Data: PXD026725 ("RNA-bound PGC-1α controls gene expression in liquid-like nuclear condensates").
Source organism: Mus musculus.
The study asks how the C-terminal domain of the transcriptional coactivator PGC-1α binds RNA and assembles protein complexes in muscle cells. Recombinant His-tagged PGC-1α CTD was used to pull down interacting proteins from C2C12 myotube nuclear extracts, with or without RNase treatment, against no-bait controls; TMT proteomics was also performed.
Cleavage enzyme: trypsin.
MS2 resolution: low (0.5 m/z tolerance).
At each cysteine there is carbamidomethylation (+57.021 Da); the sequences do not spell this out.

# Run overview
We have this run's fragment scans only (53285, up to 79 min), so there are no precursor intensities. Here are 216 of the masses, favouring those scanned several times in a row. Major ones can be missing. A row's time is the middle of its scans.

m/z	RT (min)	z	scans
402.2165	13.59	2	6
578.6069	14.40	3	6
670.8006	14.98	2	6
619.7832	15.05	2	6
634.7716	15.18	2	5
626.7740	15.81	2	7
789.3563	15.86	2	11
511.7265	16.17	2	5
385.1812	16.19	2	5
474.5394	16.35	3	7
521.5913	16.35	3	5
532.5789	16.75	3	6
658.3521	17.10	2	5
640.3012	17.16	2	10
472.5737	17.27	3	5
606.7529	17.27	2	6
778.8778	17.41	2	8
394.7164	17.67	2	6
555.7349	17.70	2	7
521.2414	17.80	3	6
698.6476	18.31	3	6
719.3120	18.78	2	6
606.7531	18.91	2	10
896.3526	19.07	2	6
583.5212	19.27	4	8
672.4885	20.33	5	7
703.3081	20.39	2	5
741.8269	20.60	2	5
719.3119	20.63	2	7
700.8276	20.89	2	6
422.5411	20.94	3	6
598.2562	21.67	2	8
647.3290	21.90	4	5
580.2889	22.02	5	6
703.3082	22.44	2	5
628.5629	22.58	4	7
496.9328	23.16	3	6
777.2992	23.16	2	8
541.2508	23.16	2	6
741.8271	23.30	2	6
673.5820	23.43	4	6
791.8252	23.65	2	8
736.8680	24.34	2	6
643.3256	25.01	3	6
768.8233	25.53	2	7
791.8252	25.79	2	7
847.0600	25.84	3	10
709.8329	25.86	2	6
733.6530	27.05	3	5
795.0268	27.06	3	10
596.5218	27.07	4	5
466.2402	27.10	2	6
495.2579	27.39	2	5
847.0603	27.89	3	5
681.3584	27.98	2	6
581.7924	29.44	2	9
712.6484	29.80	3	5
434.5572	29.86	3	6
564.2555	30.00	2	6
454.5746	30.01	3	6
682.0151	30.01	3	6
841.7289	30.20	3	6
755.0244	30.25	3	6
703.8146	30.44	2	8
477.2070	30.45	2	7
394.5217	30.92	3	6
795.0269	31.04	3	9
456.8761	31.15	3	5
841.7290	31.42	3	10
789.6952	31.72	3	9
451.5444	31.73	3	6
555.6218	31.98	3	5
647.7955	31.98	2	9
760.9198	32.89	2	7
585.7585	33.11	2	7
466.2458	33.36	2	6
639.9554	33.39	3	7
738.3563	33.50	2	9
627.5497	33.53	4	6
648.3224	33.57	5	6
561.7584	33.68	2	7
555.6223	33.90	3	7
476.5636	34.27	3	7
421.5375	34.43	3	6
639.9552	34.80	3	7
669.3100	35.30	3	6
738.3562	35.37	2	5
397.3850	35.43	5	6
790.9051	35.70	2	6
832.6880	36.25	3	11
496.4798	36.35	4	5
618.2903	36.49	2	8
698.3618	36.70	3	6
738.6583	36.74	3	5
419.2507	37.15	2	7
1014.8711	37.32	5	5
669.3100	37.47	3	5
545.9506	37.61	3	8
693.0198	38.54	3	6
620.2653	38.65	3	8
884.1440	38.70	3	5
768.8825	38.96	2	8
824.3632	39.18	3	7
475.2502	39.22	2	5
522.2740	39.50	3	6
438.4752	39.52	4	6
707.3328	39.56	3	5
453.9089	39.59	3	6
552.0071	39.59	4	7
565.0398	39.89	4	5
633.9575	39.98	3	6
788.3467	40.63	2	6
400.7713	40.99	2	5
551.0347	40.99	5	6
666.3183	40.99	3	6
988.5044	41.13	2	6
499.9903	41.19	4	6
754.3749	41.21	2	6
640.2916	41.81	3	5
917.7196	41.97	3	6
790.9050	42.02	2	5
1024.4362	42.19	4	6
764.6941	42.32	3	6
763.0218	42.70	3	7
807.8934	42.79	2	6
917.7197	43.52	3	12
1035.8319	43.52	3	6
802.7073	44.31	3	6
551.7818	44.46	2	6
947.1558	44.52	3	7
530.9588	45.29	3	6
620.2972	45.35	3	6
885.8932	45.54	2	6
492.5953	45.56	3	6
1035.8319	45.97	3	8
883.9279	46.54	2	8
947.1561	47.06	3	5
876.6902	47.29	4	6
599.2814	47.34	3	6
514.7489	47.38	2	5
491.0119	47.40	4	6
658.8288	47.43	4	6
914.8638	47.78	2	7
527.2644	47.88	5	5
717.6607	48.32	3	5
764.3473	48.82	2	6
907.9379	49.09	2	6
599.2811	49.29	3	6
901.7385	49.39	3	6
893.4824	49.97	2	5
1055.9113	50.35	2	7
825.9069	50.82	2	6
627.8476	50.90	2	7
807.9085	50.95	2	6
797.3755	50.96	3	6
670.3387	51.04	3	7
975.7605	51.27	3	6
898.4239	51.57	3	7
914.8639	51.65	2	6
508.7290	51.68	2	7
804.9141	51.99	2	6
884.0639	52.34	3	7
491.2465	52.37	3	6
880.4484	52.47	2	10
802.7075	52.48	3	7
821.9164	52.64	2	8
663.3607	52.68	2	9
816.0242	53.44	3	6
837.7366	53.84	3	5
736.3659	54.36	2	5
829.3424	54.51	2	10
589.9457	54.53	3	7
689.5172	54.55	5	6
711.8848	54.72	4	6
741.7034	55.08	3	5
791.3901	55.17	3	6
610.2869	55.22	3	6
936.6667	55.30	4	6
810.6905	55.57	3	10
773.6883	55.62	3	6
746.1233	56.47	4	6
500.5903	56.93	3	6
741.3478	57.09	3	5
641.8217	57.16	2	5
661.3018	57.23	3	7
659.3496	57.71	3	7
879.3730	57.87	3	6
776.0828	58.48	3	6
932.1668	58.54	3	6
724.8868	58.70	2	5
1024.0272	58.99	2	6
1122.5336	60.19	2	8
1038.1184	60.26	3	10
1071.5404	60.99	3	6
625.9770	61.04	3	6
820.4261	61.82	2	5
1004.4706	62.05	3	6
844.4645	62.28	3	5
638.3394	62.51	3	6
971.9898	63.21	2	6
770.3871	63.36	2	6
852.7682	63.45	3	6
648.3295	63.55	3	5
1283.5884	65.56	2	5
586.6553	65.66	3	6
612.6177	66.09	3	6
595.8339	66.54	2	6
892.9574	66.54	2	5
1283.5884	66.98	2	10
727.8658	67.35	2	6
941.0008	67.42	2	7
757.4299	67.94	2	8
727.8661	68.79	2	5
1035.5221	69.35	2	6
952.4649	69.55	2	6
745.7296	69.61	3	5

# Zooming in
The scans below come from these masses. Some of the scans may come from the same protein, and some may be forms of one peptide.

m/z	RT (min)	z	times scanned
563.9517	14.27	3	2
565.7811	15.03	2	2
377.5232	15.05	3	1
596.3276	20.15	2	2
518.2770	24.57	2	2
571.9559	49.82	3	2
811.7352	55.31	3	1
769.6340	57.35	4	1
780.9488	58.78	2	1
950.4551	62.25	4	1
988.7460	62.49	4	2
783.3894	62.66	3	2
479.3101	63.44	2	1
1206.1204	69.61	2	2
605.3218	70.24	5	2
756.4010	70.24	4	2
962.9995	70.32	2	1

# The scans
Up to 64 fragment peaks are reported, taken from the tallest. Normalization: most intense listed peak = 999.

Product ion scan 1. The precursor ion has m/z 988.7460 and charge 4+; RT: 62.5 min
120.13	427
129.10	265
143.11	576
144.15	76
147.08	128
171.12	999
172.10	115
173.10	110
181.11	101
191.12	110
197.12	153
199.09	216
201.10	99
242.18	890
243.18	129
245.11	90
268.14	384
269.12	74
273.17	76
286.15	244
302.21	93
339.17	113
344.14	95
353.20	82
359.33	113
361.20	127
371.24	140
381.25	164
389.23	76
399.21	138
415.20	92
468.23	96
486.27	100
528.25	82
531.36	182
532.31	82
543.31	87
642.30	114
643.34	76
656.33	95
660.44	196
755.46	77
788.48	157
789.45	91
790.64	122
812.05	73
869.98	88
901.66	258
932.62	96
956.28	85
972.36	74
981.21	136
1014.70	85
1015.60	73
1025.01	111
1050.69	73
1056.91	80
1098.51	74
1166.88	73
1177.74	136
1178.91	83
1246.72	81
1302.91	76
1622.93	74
Call: GIAFPTSISVNNCVCHFSPLKSDQDYILKEGDLVK 99%
Source protein: Proliferation-associated protein 2G4 (Pa2g4, P50580)
What each peak is: 147.08 y1; 359.33 y3; 531.36 y5; 660.44 y6; 788.48 y7; 901.66 y8; 1014.70 y9; 1177.74 y10; 1622.93 y14; 812.05 y14(2+); 932.62 y16(2+); 981.21 y17(2+); 1025.01 y18(2+); 1166.88 y20(2+); 1246.72 y21(2+); 171.12 b2; 242.18 b3; 389.23 b4; 486.27 b5; 129.10 y1-H2O; 642.30 y6-H2O; 371.24 b4-H2O; 468.23 b5-H2O; 656.33 b7-H2O; 143.11 a2; 120.13 imm F; 532.31 y5 isotope; 789.45 y7 isotope; 1178.91 y10 isotope

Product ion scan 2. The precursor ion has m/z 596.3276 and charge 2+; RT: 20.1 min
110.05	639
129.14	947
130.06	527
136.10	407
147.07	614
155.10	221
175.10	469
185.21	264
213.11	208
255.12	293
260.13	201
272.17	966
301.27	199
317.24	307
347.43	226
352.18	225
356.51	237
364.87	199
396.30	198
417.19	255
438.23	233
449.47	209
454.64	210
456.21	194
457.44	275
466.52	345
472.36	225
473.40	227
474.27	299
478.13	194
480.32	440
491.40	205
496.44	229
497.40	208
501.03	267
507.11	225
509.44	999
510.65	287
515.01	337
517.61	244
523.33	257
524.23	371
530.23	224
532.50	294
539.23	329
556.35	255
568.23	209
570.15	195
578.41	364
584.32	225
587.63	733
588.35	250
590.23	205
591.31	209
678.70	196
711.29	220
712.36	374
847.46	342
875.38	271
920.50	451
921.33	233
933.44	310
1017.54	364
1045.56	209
Call: RDPSKQYGLK 99%
Source protein: Proliferation-associated protein 2G4 (Pa2g4, P50580)
What each peak is: 147.07 y1; 260.13 y2; 317.24 y3; 480.32 y4; 920.50 y8; 272.17 b2; 456.21 b4; 584.32 b5; 712.36 b6; 875.38 b7; 1045.56 b9; 523.33 b9(2+); 591.31 y5-NH3; 255.12 b2-NH3; 352.18 b3-NH3; 438.23 b4-H2O; 129.14 a1; 556.35 a5; 587.63 precursor-H2O(2+); 136.10 imm Y; 921.33 y8 isotope

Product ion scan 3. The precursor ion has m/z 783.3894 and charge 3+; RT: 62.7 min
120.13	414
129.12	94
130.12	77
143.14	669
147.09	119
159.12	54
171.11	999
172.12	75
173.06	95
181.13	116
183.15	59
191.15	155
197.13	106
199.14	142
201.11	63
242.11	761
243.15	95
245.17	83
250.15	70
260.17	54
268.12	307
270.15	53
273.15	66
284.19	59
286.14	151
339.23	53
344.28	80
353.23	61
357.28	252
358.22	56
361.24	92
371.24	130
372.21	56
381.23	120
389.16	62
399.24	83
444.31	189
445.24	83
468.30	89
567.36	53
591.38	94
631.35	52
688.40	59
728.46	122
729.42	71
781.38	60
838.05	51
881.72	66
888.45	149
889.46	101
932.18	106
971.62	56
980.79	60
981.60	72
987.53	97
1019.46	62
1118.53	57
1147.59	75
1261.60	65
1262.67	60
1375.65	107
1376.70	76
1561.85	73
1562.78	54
Against scan 1, this peptide measures about 1603.81 Da lighter. Recurring here: scan 1's b2, b3, b4 and y1.
Call: GIAFPTSISVNNCVCHFSPLK 99%
Source protein: Proliferation-associated protein 2G4 (Pa2g4, P50580)
What each peak is: 147.09 y1; 260.17 y2; 357.28 y3; 444.31 y4; 591.38 y5; 728.46 y6; 888.45 y7; 987.53 y8; 1147.59 y9; 1261.60 y10; 631.35 y10(2+); 1375.65 y11; 688.40 y11(2+); 1561.85 y13; 781.38 y13(2+); 838.05 y14(2+); 881.72 y15(2+); 932.18 y16(2+); 980.79 y17(2+); 171.11 b2; 242.11 b3; 389.16 b4; 129.12 y1-H2O; 339.23 y3-H2O; 971.62 y17-H2O(2+); 371.24 b4-H2O; 468.30 b5-H2O; 143.14 a2; 361.24 a4; 120.13 imm F; 358.22 y3 isotope; 729.42 y6 isotope; 889.46 y7 isotope; 1262.67 y10 isotope; 1376.70 y11 isotope; 1562.78 y13 isotope

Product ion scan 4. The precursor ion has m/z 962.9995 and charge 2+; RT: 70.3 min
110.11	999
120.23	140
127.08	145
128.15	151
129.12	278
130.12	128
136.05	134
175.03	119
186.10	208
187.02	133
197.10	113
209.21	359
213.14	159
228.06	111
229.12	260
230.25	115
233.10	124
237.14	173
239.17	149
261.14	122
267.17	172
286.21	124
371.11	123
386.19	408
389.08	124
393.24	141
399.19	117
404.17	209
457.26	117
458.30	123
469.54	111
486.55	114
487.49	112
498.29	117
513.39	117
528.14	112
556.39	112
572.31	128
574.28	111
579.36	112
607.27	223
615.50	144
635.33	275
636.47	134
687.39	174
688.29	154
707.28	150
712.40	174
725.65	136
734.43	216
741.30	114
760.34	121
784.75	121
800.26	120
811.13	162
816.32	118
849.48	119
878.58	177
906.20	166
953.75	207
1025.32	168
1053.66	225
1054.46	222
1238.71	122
Call: IDLGVHVDGFIANVAHTF 99%
Source protein: Proliferation-associated protein 2G4 (Pa2g4, P50580)
What each peak is: 267.17 y2; 404.17 y3; 574.28 y5; 688.29 y6; 229.12 b2; 399.19 b4; 498.29 b5; 635.33 b6; 734.43 b7; 849.48 b8; 1053.66 b10; 386.19 y3-H2O; 457.26 y4-H2O; 607.27 a6; 110.11 imm H; 636.47 b6 isotope

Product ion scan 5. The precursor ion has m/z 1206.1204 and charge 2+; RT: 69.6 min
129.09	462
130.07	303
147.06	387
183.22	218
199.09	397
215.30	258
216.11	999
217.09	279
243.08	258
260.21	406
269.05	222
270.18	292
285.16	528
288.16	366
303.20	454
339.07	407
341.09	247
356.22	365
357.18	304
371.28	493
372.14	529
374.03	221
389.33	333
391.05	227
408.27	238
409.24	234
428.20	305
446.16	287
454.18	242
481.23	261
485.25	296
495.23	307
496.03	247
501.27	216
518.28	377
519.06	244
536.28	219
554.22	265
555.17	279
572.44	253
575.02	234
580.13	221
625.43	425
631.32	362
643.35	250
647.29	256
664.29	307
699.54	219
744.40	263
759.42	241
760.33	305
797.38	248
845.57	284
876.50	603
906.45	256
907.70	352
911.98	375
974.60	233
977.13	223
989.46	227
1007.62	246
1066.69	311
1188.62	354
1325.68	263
Call: SQSASEAPLSQHTLETLLEEIK 99%
Source protein: Coronin-6 (Coro6, Q920M5)
What each peak is: 147.06 y1; 260.21 y2; 389.33 y3; 518.28 y4; 631.32 y5; 744.40 y6; 845.57 y7; 974.60 y8; 1188.62 y10; 1325.68 y11; 911.98 y16(2+); 216.11 b2; 303.20 b3; 374.03 b4; 129.09 y1-H2O; 243.08 y2-NH3; 501.27 y4-NH3; 199.09 b2-NH3; 285.16 b3-H2O; 356.22 b4-H2O; 643.35 b7-H2O

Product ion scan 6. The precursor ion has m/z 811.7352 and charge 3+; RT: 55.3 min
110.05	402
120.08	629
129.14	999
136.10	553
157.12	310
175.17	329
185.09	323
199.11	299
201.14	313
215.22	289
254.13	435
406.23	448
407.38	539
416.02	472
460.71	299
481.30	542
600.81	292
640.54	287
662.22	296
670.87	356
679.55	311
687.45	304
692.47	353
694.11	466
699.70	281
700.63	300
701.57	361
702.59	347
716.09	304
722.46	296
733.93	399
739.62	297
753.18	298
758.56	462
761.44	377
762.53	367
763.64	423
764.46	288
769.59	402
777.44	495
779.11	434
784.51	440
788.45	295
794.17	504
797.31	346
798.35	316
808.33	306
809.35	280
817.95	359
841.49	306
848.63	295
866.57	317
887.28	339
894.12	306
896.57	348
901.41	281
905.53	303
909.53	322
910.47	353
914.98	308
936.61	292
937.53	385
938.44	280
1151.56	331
Call: NRPLPNSSAVDLDSSGEFASIEK 99%
Source protein: Ras-responsive element-binding protein 1 (Rreb1, Q3UH06)
What each peak is: 699.70 y13(2+); 784.51 y15(2+); 136.10 b2(2+); 481.30 b4; 692.47 b6; 866.57 b8; 937.53 b9; 1151.56 b11; 733.93 b14(2+); 777.44 b15(2+); 129.14 y1-H2O; 848.63 b8-H2O; 120.08 imm F; 938.44 b9 isotope

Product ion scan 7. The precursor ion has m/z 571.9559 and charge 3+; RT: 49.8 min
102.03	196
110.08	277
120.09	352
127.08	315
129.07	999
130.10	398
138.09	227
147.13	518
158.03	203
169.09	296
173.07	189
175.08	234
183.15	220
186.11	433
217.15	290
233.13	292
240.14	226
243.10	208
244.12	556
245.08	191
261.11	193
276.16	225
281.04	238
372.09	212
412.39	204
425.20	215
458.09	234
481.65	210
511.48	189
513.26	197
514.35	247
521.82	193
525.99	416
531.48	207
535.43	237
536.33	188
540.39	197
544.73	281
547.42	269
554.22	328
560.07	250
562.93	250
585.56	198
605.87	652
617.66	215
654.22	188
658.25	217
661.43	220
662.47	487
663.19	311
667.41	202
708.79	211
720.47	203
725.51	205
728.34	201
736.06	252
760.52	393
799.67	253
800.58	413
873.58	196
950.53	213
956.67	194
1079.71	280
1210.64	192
Call: GDAM(ox)IMEETGKIFKK 98%
Source protein: Proliferation-associated protein 2G4 (Pa2g4, P50580)
What each peak is: 147.13 y1; 138.09 y2(2+); 535.43 y4; 663.19 y5; 950.53 y8; 1079.71 y9; 540.39 y9(2+); 1210.64 y10; 605.87 y10(2+); 662.47 y11(2+); 736.06 y12(2+); 173.07 b2; 244.12 b3; 525.99 b10(2+); 129.07 y1-H2O; 531.48 y9-H2O(2+); 720.47 y6 or b13(2+); 120.09 imm F

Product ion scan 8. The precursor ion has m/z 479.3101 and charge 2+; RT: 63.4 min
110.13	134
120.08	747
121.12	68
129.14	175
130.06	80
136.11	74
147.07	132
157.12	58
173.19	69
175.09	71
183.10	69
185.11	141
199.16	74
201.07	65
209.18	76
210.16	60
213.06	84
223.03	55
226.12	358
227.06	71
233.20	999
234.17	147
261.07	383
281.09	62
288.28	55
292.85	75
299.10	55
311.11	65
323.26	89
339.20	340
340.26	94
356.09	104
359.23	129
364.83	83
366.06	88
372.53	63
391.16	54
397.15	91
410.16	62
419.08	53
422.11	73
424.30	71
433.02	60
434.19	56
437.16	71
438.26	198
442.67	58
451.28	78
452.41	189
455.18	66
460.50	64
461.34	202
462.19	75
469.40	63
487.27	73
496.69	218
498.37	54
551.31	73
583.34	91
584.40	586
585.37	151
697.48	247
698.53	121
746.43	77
Call: FIIPQIVK 85% / something unlisted 15%
Source protein: L-lactate dehydrogenase B chain (Ldhb, P16125)
What each peak is: 147.07 y1; 359.23 y3; 487.27 y4; 584.40 y5; 697.48 y6; 261.07 b2; 129.14 y1-H2O; 356.09 b3-H2O; 233.20 a2; 585.37 y5 isotope; 698.53 y6 isotope

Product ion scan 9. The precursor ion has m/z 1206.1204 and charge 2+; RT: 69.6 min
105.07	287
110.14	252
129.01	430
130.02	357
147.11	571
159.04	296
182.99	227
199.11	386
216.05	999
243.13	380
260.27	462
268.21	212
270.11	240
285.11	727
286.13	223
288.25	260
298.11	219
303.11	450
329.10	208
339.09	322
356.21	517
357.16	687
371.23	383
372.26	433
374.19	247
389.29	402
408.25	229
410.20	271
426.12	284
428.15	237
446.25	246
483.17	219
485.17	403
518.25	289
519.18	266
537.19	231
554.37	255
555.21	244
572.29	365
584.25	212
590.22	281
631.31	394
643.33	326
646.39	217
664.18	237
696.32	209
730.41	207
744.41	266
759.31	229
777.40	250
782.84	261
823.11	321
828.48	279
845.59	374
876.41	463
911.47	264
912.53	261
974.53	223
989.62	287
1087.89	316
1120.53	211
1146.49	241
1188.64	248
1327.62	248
The same precursor as scan 5 and at about the same time. Shared peaks include that scan's y2, y3, y4, y5, y6, y7, y8 and y10.
Call: SQSASEAPLSQHTLETLLEEIK 99%
Source protein: Coronin-6 (Coro6, Q920M5)
What each peak is: 147.11 y1; 260.27 y2; 389.29 y3; 518.25 y4; 631.31 y5; 744.41 y6; 845.59 y7; 974.53 y8; 1087.89 y9; 1188.64 y10; 876.41 y15(2+); 911.47 y16(2+); 216.05 b2; 303.11 b3; 374.19 b4; 590.22 b6; 129.01 y1-H2O; 828.48 y7-NH3; 199.11 b2-NH3; 285.11 b3-H2O; 356.21 b4-H2O; 357.16 b4-NH3; 572.29 b6-H2O; 643.33 b7-H2O; 730.41 a8; 110.14 imm H

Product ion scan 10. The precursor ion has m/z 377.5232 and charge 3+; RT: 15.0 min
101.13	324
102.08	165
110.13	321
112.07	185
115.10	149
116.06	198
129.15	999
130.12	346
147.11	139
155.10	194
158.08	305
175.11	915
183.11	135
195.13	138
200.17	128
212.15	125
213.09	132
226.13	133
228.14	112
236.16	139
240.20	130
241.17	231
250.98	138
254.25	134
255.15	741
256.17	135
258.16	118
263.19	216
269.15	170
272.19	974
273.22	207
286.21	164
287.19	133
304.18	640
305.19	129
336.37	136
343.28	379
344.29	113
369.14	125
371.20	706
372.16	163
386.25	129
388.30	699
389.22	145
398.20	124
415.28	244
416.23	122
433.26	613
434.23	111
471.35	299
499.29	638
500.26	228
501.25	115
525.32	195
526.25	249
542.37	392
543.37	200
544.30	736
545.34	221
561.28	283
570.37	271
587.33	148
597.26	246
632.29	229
Call: DRVQAQEER 99%
Source protein: Coronin-6 (Coro6, Q920M5)
What each peak is: 175.11 y1; 304.18 y2; 433.26 y3; 561.28 y4; 632.29 y5; 272.19 b2; 371.20 b3; 499.29 b4; 570.37 b5; 255.15 b2-NH3; 343.28 a3; 372.16 b3 isotope; 434.23 y3 isotope; 500.26 b4 isotope

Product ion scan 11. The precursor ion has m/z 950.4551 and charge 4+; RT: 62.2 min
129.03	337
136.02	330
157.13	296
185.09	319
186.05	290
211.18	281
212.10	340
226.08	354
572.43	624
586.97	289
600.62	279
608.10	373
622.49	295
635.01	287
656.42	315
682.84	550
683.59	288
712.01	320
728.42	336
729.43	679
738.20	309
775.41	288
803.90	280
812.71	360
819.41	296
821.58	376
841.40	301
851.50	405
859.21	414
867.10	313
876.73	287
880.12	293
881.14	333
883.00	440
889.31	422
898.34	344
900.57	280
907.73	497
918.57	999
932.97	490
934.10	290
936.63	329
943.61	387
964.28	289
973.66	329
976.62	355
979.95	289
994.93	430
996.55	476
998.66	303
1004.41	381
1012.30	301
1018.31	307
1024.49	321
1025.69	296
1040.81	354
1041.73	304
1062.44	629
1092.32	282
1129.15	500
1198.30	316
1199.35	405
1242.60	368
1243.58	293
Call: LASSYISHLGNVLLVGEACGDGQPCHSGPAFFHSGR at M+1 90%
Source protein: Basic helix-loop-helix transcription factor scleraxis (Scx, Q64124)
What each peak is: 918.57 y8; 1062.44 y10; 1199.35 y11; 600.62 y11(2+); 185.09 b2; 859.21 b8; 572.43 b11(2+); 1242.60 b12; 157.13 a2 or y1-H2O; 821.58 y7 or y15(2+); 136.02 imm Y; 1243.58 b12 isotope

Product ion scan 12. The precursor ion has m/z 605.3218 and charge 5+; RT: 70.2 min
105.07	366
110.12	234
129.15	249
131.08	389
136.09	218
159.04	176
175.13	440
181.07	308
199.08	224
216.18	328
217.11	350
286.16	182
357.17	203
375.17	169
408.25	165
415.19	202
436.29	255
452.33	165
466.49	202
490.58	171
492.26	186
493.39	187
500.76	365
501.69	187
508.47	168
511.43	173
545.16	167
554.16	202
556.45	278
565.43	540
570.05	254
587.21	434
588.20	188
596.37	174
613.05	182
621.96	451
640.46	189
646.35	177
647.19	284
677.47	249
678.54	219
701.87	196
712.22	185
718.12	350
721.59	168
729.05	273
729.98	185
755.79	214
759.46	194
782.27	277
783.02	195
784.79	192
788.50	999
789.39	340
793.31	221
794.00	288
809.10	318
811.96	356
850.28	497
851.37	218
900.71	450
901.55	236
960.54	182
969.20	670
Call: SQSASEAPLSQHTLETLLEEIKALRDR 99%
Source protein: Coronin-6 (Coro6, Q920M5)
What each peak is: 175.13 y1; 500.76 y8(2+); 565.43 y9(2+); 621.96 y10(2+); 729.05 y12(2+); 793.31 y13(2+); 850.28 y14(2+); 900.71 y15(2+); 969.20 y16(2+); 718.12 y18(3+); 788.50 y20(3+); 811.96 y21(3+); 216.18 b2; 199.08 b2-NH3; 286.16 b3-NH3; 357.17 b4-NH3; 436.29 y7(2+) or b9(2+); 110.12 imm H

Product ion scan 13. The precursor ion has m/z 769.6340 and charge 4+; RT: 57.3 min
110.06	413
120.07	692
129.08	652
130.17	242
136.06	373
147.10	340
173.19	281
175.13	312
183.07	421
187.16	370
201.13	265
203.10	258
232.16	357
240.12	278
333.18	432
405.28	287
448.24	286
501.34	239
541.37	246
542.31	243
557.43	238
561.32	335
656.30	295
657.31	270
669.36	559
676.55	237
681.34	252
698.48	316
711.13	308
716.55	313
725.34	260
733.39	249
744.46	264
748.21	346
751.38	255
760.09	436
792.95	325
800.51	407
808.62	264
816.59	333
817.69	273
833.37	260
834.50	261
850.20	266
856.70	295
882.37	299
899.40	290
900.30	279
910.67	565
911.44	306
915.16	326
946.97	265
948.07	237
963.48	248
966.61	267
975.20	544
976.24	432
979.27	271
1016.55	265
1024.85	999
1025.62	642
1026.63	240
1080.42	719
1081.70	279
Call: VAHSFNCTPIEGMLSHQLKQHVIDGEK 99%
Source protein: Proliferation-associated protein 2G4 (Pa2g4, P50580)
What each peak is: 147.10 y1; 333.18 y3; 448.24 y4; 561.32 y5; 716.55 y12(2+); 760.09 y13(2+); 816.59 y14(2+); 910.67 y16(2+); 975.20 y17(2+); 1080.42 y19(2+); 656.30 b6; 129.08 y1-H2O; 899.40 b8-H2O; 882.37 y15(2+) or b16-H2O(2+); 110.06 imm H; 120.07 imm F

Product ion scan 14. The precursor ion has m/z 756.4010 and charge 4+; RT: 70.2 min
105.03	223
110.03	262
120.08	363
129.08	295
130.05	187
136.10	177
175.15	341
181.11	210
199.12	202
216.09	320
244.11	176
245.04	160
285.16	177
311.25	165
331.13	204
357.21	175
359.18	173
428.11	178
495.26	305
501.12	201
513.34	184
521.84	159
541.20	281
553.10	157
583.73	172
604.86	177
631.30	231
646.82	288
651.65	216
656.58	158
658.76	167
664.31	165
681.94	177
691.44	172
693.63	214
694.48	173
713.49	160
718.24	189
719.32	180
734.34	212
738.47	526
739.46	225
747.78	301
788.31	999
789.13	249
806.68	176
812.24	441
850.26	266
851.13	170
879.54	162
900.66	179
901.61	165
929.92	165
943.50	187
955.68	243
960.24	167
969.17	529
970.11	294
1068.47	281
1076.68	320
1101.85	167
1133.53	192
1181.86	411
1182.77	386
The same neutral mass as scan 12, at another charge and at about the same time. The peaks in common include that scan's b2, y1, y14(2+), y15(2+), y16(2+), y20(3+) and y21(3+).
Call: SQSASEAPLSQHTLETLLEEIKALRDR 90%
Source protein: Coronin-6 (Coro6, Q920M5)
What each peak is: 175.15 y1; 850.26 y14(2+); 900.66 y15(2+); 969.17 y16(2+); 1181.86 y20(2+); 788.31 y20(3+); 812.24 y21(3+); 216.09 b2; 199.12 b2-NH3; 285.16 b3-H2O; 357.21 b4-NH3; 1076.68 b20(2+) or y18(2+); 1133.53 b21(2+) or y19(2+); 110.03 imm H

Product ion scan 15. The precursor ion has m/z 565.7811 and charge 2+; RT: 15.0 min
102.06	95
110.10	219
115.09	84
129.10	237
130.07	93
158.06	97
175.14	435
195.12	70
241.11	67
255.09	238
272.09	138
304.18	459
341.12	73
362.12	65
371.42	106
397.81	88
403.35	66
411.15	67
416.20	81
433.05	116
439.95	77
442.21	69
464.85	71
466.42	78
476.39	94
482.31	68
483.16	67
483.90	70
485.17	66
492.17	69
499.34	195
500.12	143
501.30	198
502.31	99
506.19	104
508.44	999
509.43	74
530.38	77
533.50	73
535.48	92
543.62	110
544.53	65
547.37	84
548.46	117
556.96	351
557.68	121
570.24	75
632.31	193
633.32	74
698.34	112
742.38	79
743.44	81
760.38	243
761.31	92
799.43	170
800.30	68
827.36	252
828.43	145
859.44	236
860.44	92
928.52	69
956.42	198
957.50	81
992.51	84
Same neutral mass as scan 10, at another charge and at about the same time. Shared peaks include scan 10's b2, b4, b5, y1, y2 and y5.
Call: DRVQAQEER 99%
Source protein: Coronin-6 (Coro6, Q920M5)
What each peak is: 175.14 y1; 304.18 y2; 632.31 y5; 760.38 y6; 859.44 y7; 508.44 y8(2+); 272.09 b2; 499.34 b4; 570.24 b5; 698.34 b6; 827.36 b7; 956.42 b8; 158.06 y1-NH3; 416.20 y3-NH3; 742.38 y6-H2O; 255.09 b2-NH3; 482.31 b4-NH3; 799.43 a7; 928.52 a8; 556.96 precursor-H2O(2+); 633.32 y5 isotope; 761.31 y6 isotope; 828.43 b7 isotope; 860.44 y7 isotope; 957.50 b8 isotope

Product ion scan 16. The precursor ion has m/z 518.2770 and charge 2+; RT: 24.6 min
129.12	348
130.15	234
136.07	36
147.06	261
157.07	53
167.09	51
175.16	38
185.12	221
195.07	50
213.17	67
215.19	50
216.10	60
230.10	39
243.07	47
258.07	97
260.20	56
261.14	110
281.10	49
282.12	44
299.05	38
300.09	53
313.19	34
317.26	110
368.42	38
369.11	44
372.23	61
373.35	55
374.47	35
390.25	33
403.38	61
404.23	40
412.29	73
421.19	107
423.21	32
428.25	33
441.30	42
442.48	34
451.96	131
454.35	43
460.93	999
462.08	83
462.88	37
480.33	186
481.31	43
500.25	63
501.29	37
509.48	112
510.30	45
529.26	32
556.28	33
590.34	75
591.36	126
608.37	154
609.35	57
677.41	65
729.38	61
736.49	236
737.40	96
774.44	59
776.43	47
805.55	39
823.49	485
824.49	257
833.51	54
Compared with scan 2, the neutral mass is about 156.10 Da lighter. The peaks in common include scan 2's y1, y2, y3 and y4. Moved by the same mass: scan 2's b4 to 300.09 (b3 here), b5 to 428.25 (b4 here), b6 to 556.28 (b5 here).
Call: DPSKQYGLK 99%
Source protein: Proliferation-associated protein 2G4 (Pa2g4, P50580)
What each peak is: 147.06 y1; 260.20 y2; 317.26 y3; 480.33 y4; 608.37 y5; 736.49 y6; 823.49 y7; 412.29 y7(2+); 460.93 y8(2+); 213.17 b2; 300.09 b3; 428.25 b4; 556.28 b5; 776.43 b7; 129.12 y1-H2O; 590.34 y5-H2O; 591.36 y5-NH3; 805.55 y7-H2O; 451.96 y8-H2O(2+); 195.07 b2-H2O; 185.12 a2; 509.48 precursor-H2O(2+); 136.07 imm Y; 481.31 y4 isotope; 609.35 y5 isotope; 737.40 y6 isotope; 824.49 y7 isotope

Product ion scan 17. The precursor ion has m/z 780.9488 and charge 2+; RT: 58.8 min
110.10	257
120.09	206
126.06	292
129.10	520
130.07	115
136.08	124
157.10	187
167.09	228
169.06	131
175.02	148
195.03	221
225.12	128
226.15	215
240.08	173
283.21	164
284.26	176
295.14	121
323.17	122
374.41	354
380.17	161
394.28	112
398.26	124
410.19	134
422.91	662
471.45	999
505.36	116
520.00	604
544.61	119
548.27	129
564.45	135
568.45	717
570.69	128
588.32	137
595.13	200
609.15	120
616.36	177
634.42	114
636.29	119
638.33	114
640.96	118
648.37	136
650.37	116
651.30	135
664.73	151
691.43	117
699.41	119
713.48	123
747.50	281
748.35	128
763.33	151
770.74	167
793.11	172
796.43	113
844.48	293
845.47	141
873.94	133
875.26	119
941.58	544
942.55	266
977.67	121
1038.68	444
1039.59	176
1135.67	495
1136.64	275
Call: AGSPLPPPPPPPPLAR 99%
Source protein: Basic helix-loop-helix transcription factor scleraxis (Scx, Q64124)
What each peak is: 175.02 y1; 650.37 y6; 747.50 y7; 844.48 y8; 422.91 y8(2+); 941.58 y9; 471.45 y9(2+); 1038.68 y10; 520.00 y10(2+); 1135.67 y11; 568.45 y11(2+); 129.10 b2; 157.10 y1-H2O; 295.14 b4-H2O; 505.36 b6-H2O; 699.41 b8-H2O; 796.43 b9-H2O; 398.26 a5; 748.35 y7 isotope; 845.47 y8 isotope; 942.55 y9 isotope; 1039.59 y10 isotope; 1136.64 y11 isotope

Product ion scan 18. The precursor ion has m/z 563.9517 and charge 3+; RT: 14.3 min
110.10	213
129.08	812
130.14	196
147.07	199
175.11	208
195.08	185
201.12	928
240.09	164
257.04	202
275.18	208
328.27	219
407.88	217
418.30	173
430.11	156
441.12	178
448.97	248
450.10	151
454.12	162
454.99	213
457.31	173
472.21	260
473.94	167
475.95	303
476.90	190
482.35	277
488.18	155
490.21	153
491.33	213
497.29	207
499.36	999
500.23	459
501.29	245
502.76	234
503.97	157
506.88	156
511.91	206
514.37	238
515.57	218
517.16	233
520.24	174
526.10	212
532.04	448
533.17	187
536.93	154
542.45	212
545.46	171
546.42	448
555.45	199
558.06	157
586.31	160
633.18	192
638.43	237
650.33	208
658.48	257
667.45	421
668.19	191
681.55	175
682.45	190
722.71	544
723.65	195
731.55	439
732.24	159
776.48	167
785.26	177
Call: no reliable match

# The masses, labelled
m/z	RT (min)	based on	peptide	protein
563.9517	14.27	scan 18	unknown	-
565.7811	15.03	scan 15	DRVQAQEER	Coro6
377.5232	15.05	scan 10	DRVQAQEER	Coro6
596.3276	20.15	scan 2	RDPSKQYGLK	Pa2g4
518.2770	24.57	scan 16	DPSKQYGLK	Pa2g4
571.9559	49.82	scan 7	GDAM(ox)IMEETGKIFKK	Pa2g4
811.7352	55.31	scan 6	NRPLPNSSAVDLDSSGEFASIEK	Rreb1
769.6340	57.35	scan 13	VAHSFNCTPIEGMLSHQLKQHVIDGEK	Pa2g4
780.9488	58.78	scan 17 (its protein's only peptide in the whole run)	AGSPLPPPPPPPPLAR	Scx (rests on one peptide)
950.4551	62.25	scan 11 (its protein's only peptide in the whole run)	LASSYISHLGNVLLVGEACGDGQPCHSGPAFFHSGR at M+1	Scx (rests on one peptide)
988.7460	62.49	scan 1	GIAFPTSISVNNCVCHFSPLKSDQDYILKEGDLVK	Pa2g4
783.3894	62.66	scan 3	GIAFPTSISVNNCVCHFSPLK	Pa2g4
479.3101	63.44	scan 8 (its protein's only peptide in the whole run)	FIIPQIVK	Ldhb (rests on one peptide)
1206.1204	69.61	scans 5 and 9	SQSASEAPLSQHTLETLLEEIK	Coro6
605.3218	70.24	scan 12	SQSASEAPLSQHTLETLLEEIKALRDR	Coro6
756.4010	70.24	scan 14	SQSASEAPLSQHTLETLLEEIKALRDR	Coro6
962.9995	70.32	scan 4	IDLGVHVDGFIANVAHTF	Pa2g4

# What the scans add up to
- Scans 1, 2, 3, 4, 7, 13 and 16: 7 peptides of Proliferation-associated protein 2G4 (Pa2g4, P50580). These scans cover residues 52-66, 73-125, 173-199 and 249-258 of its 394 residues.
- Scans 5, 9, 10, 12, 14 and 15: 3 peptides of Coronin-6 (Coro6, Q920M5). These scans cover residues 422-455 of its 471 residues.
- Scans 11 and 17: 2 peptides of Basic helix-loop-helix transcription factor scleraxis (Scx, Q64124). These scans cover residues 122-173 of its 207 residues.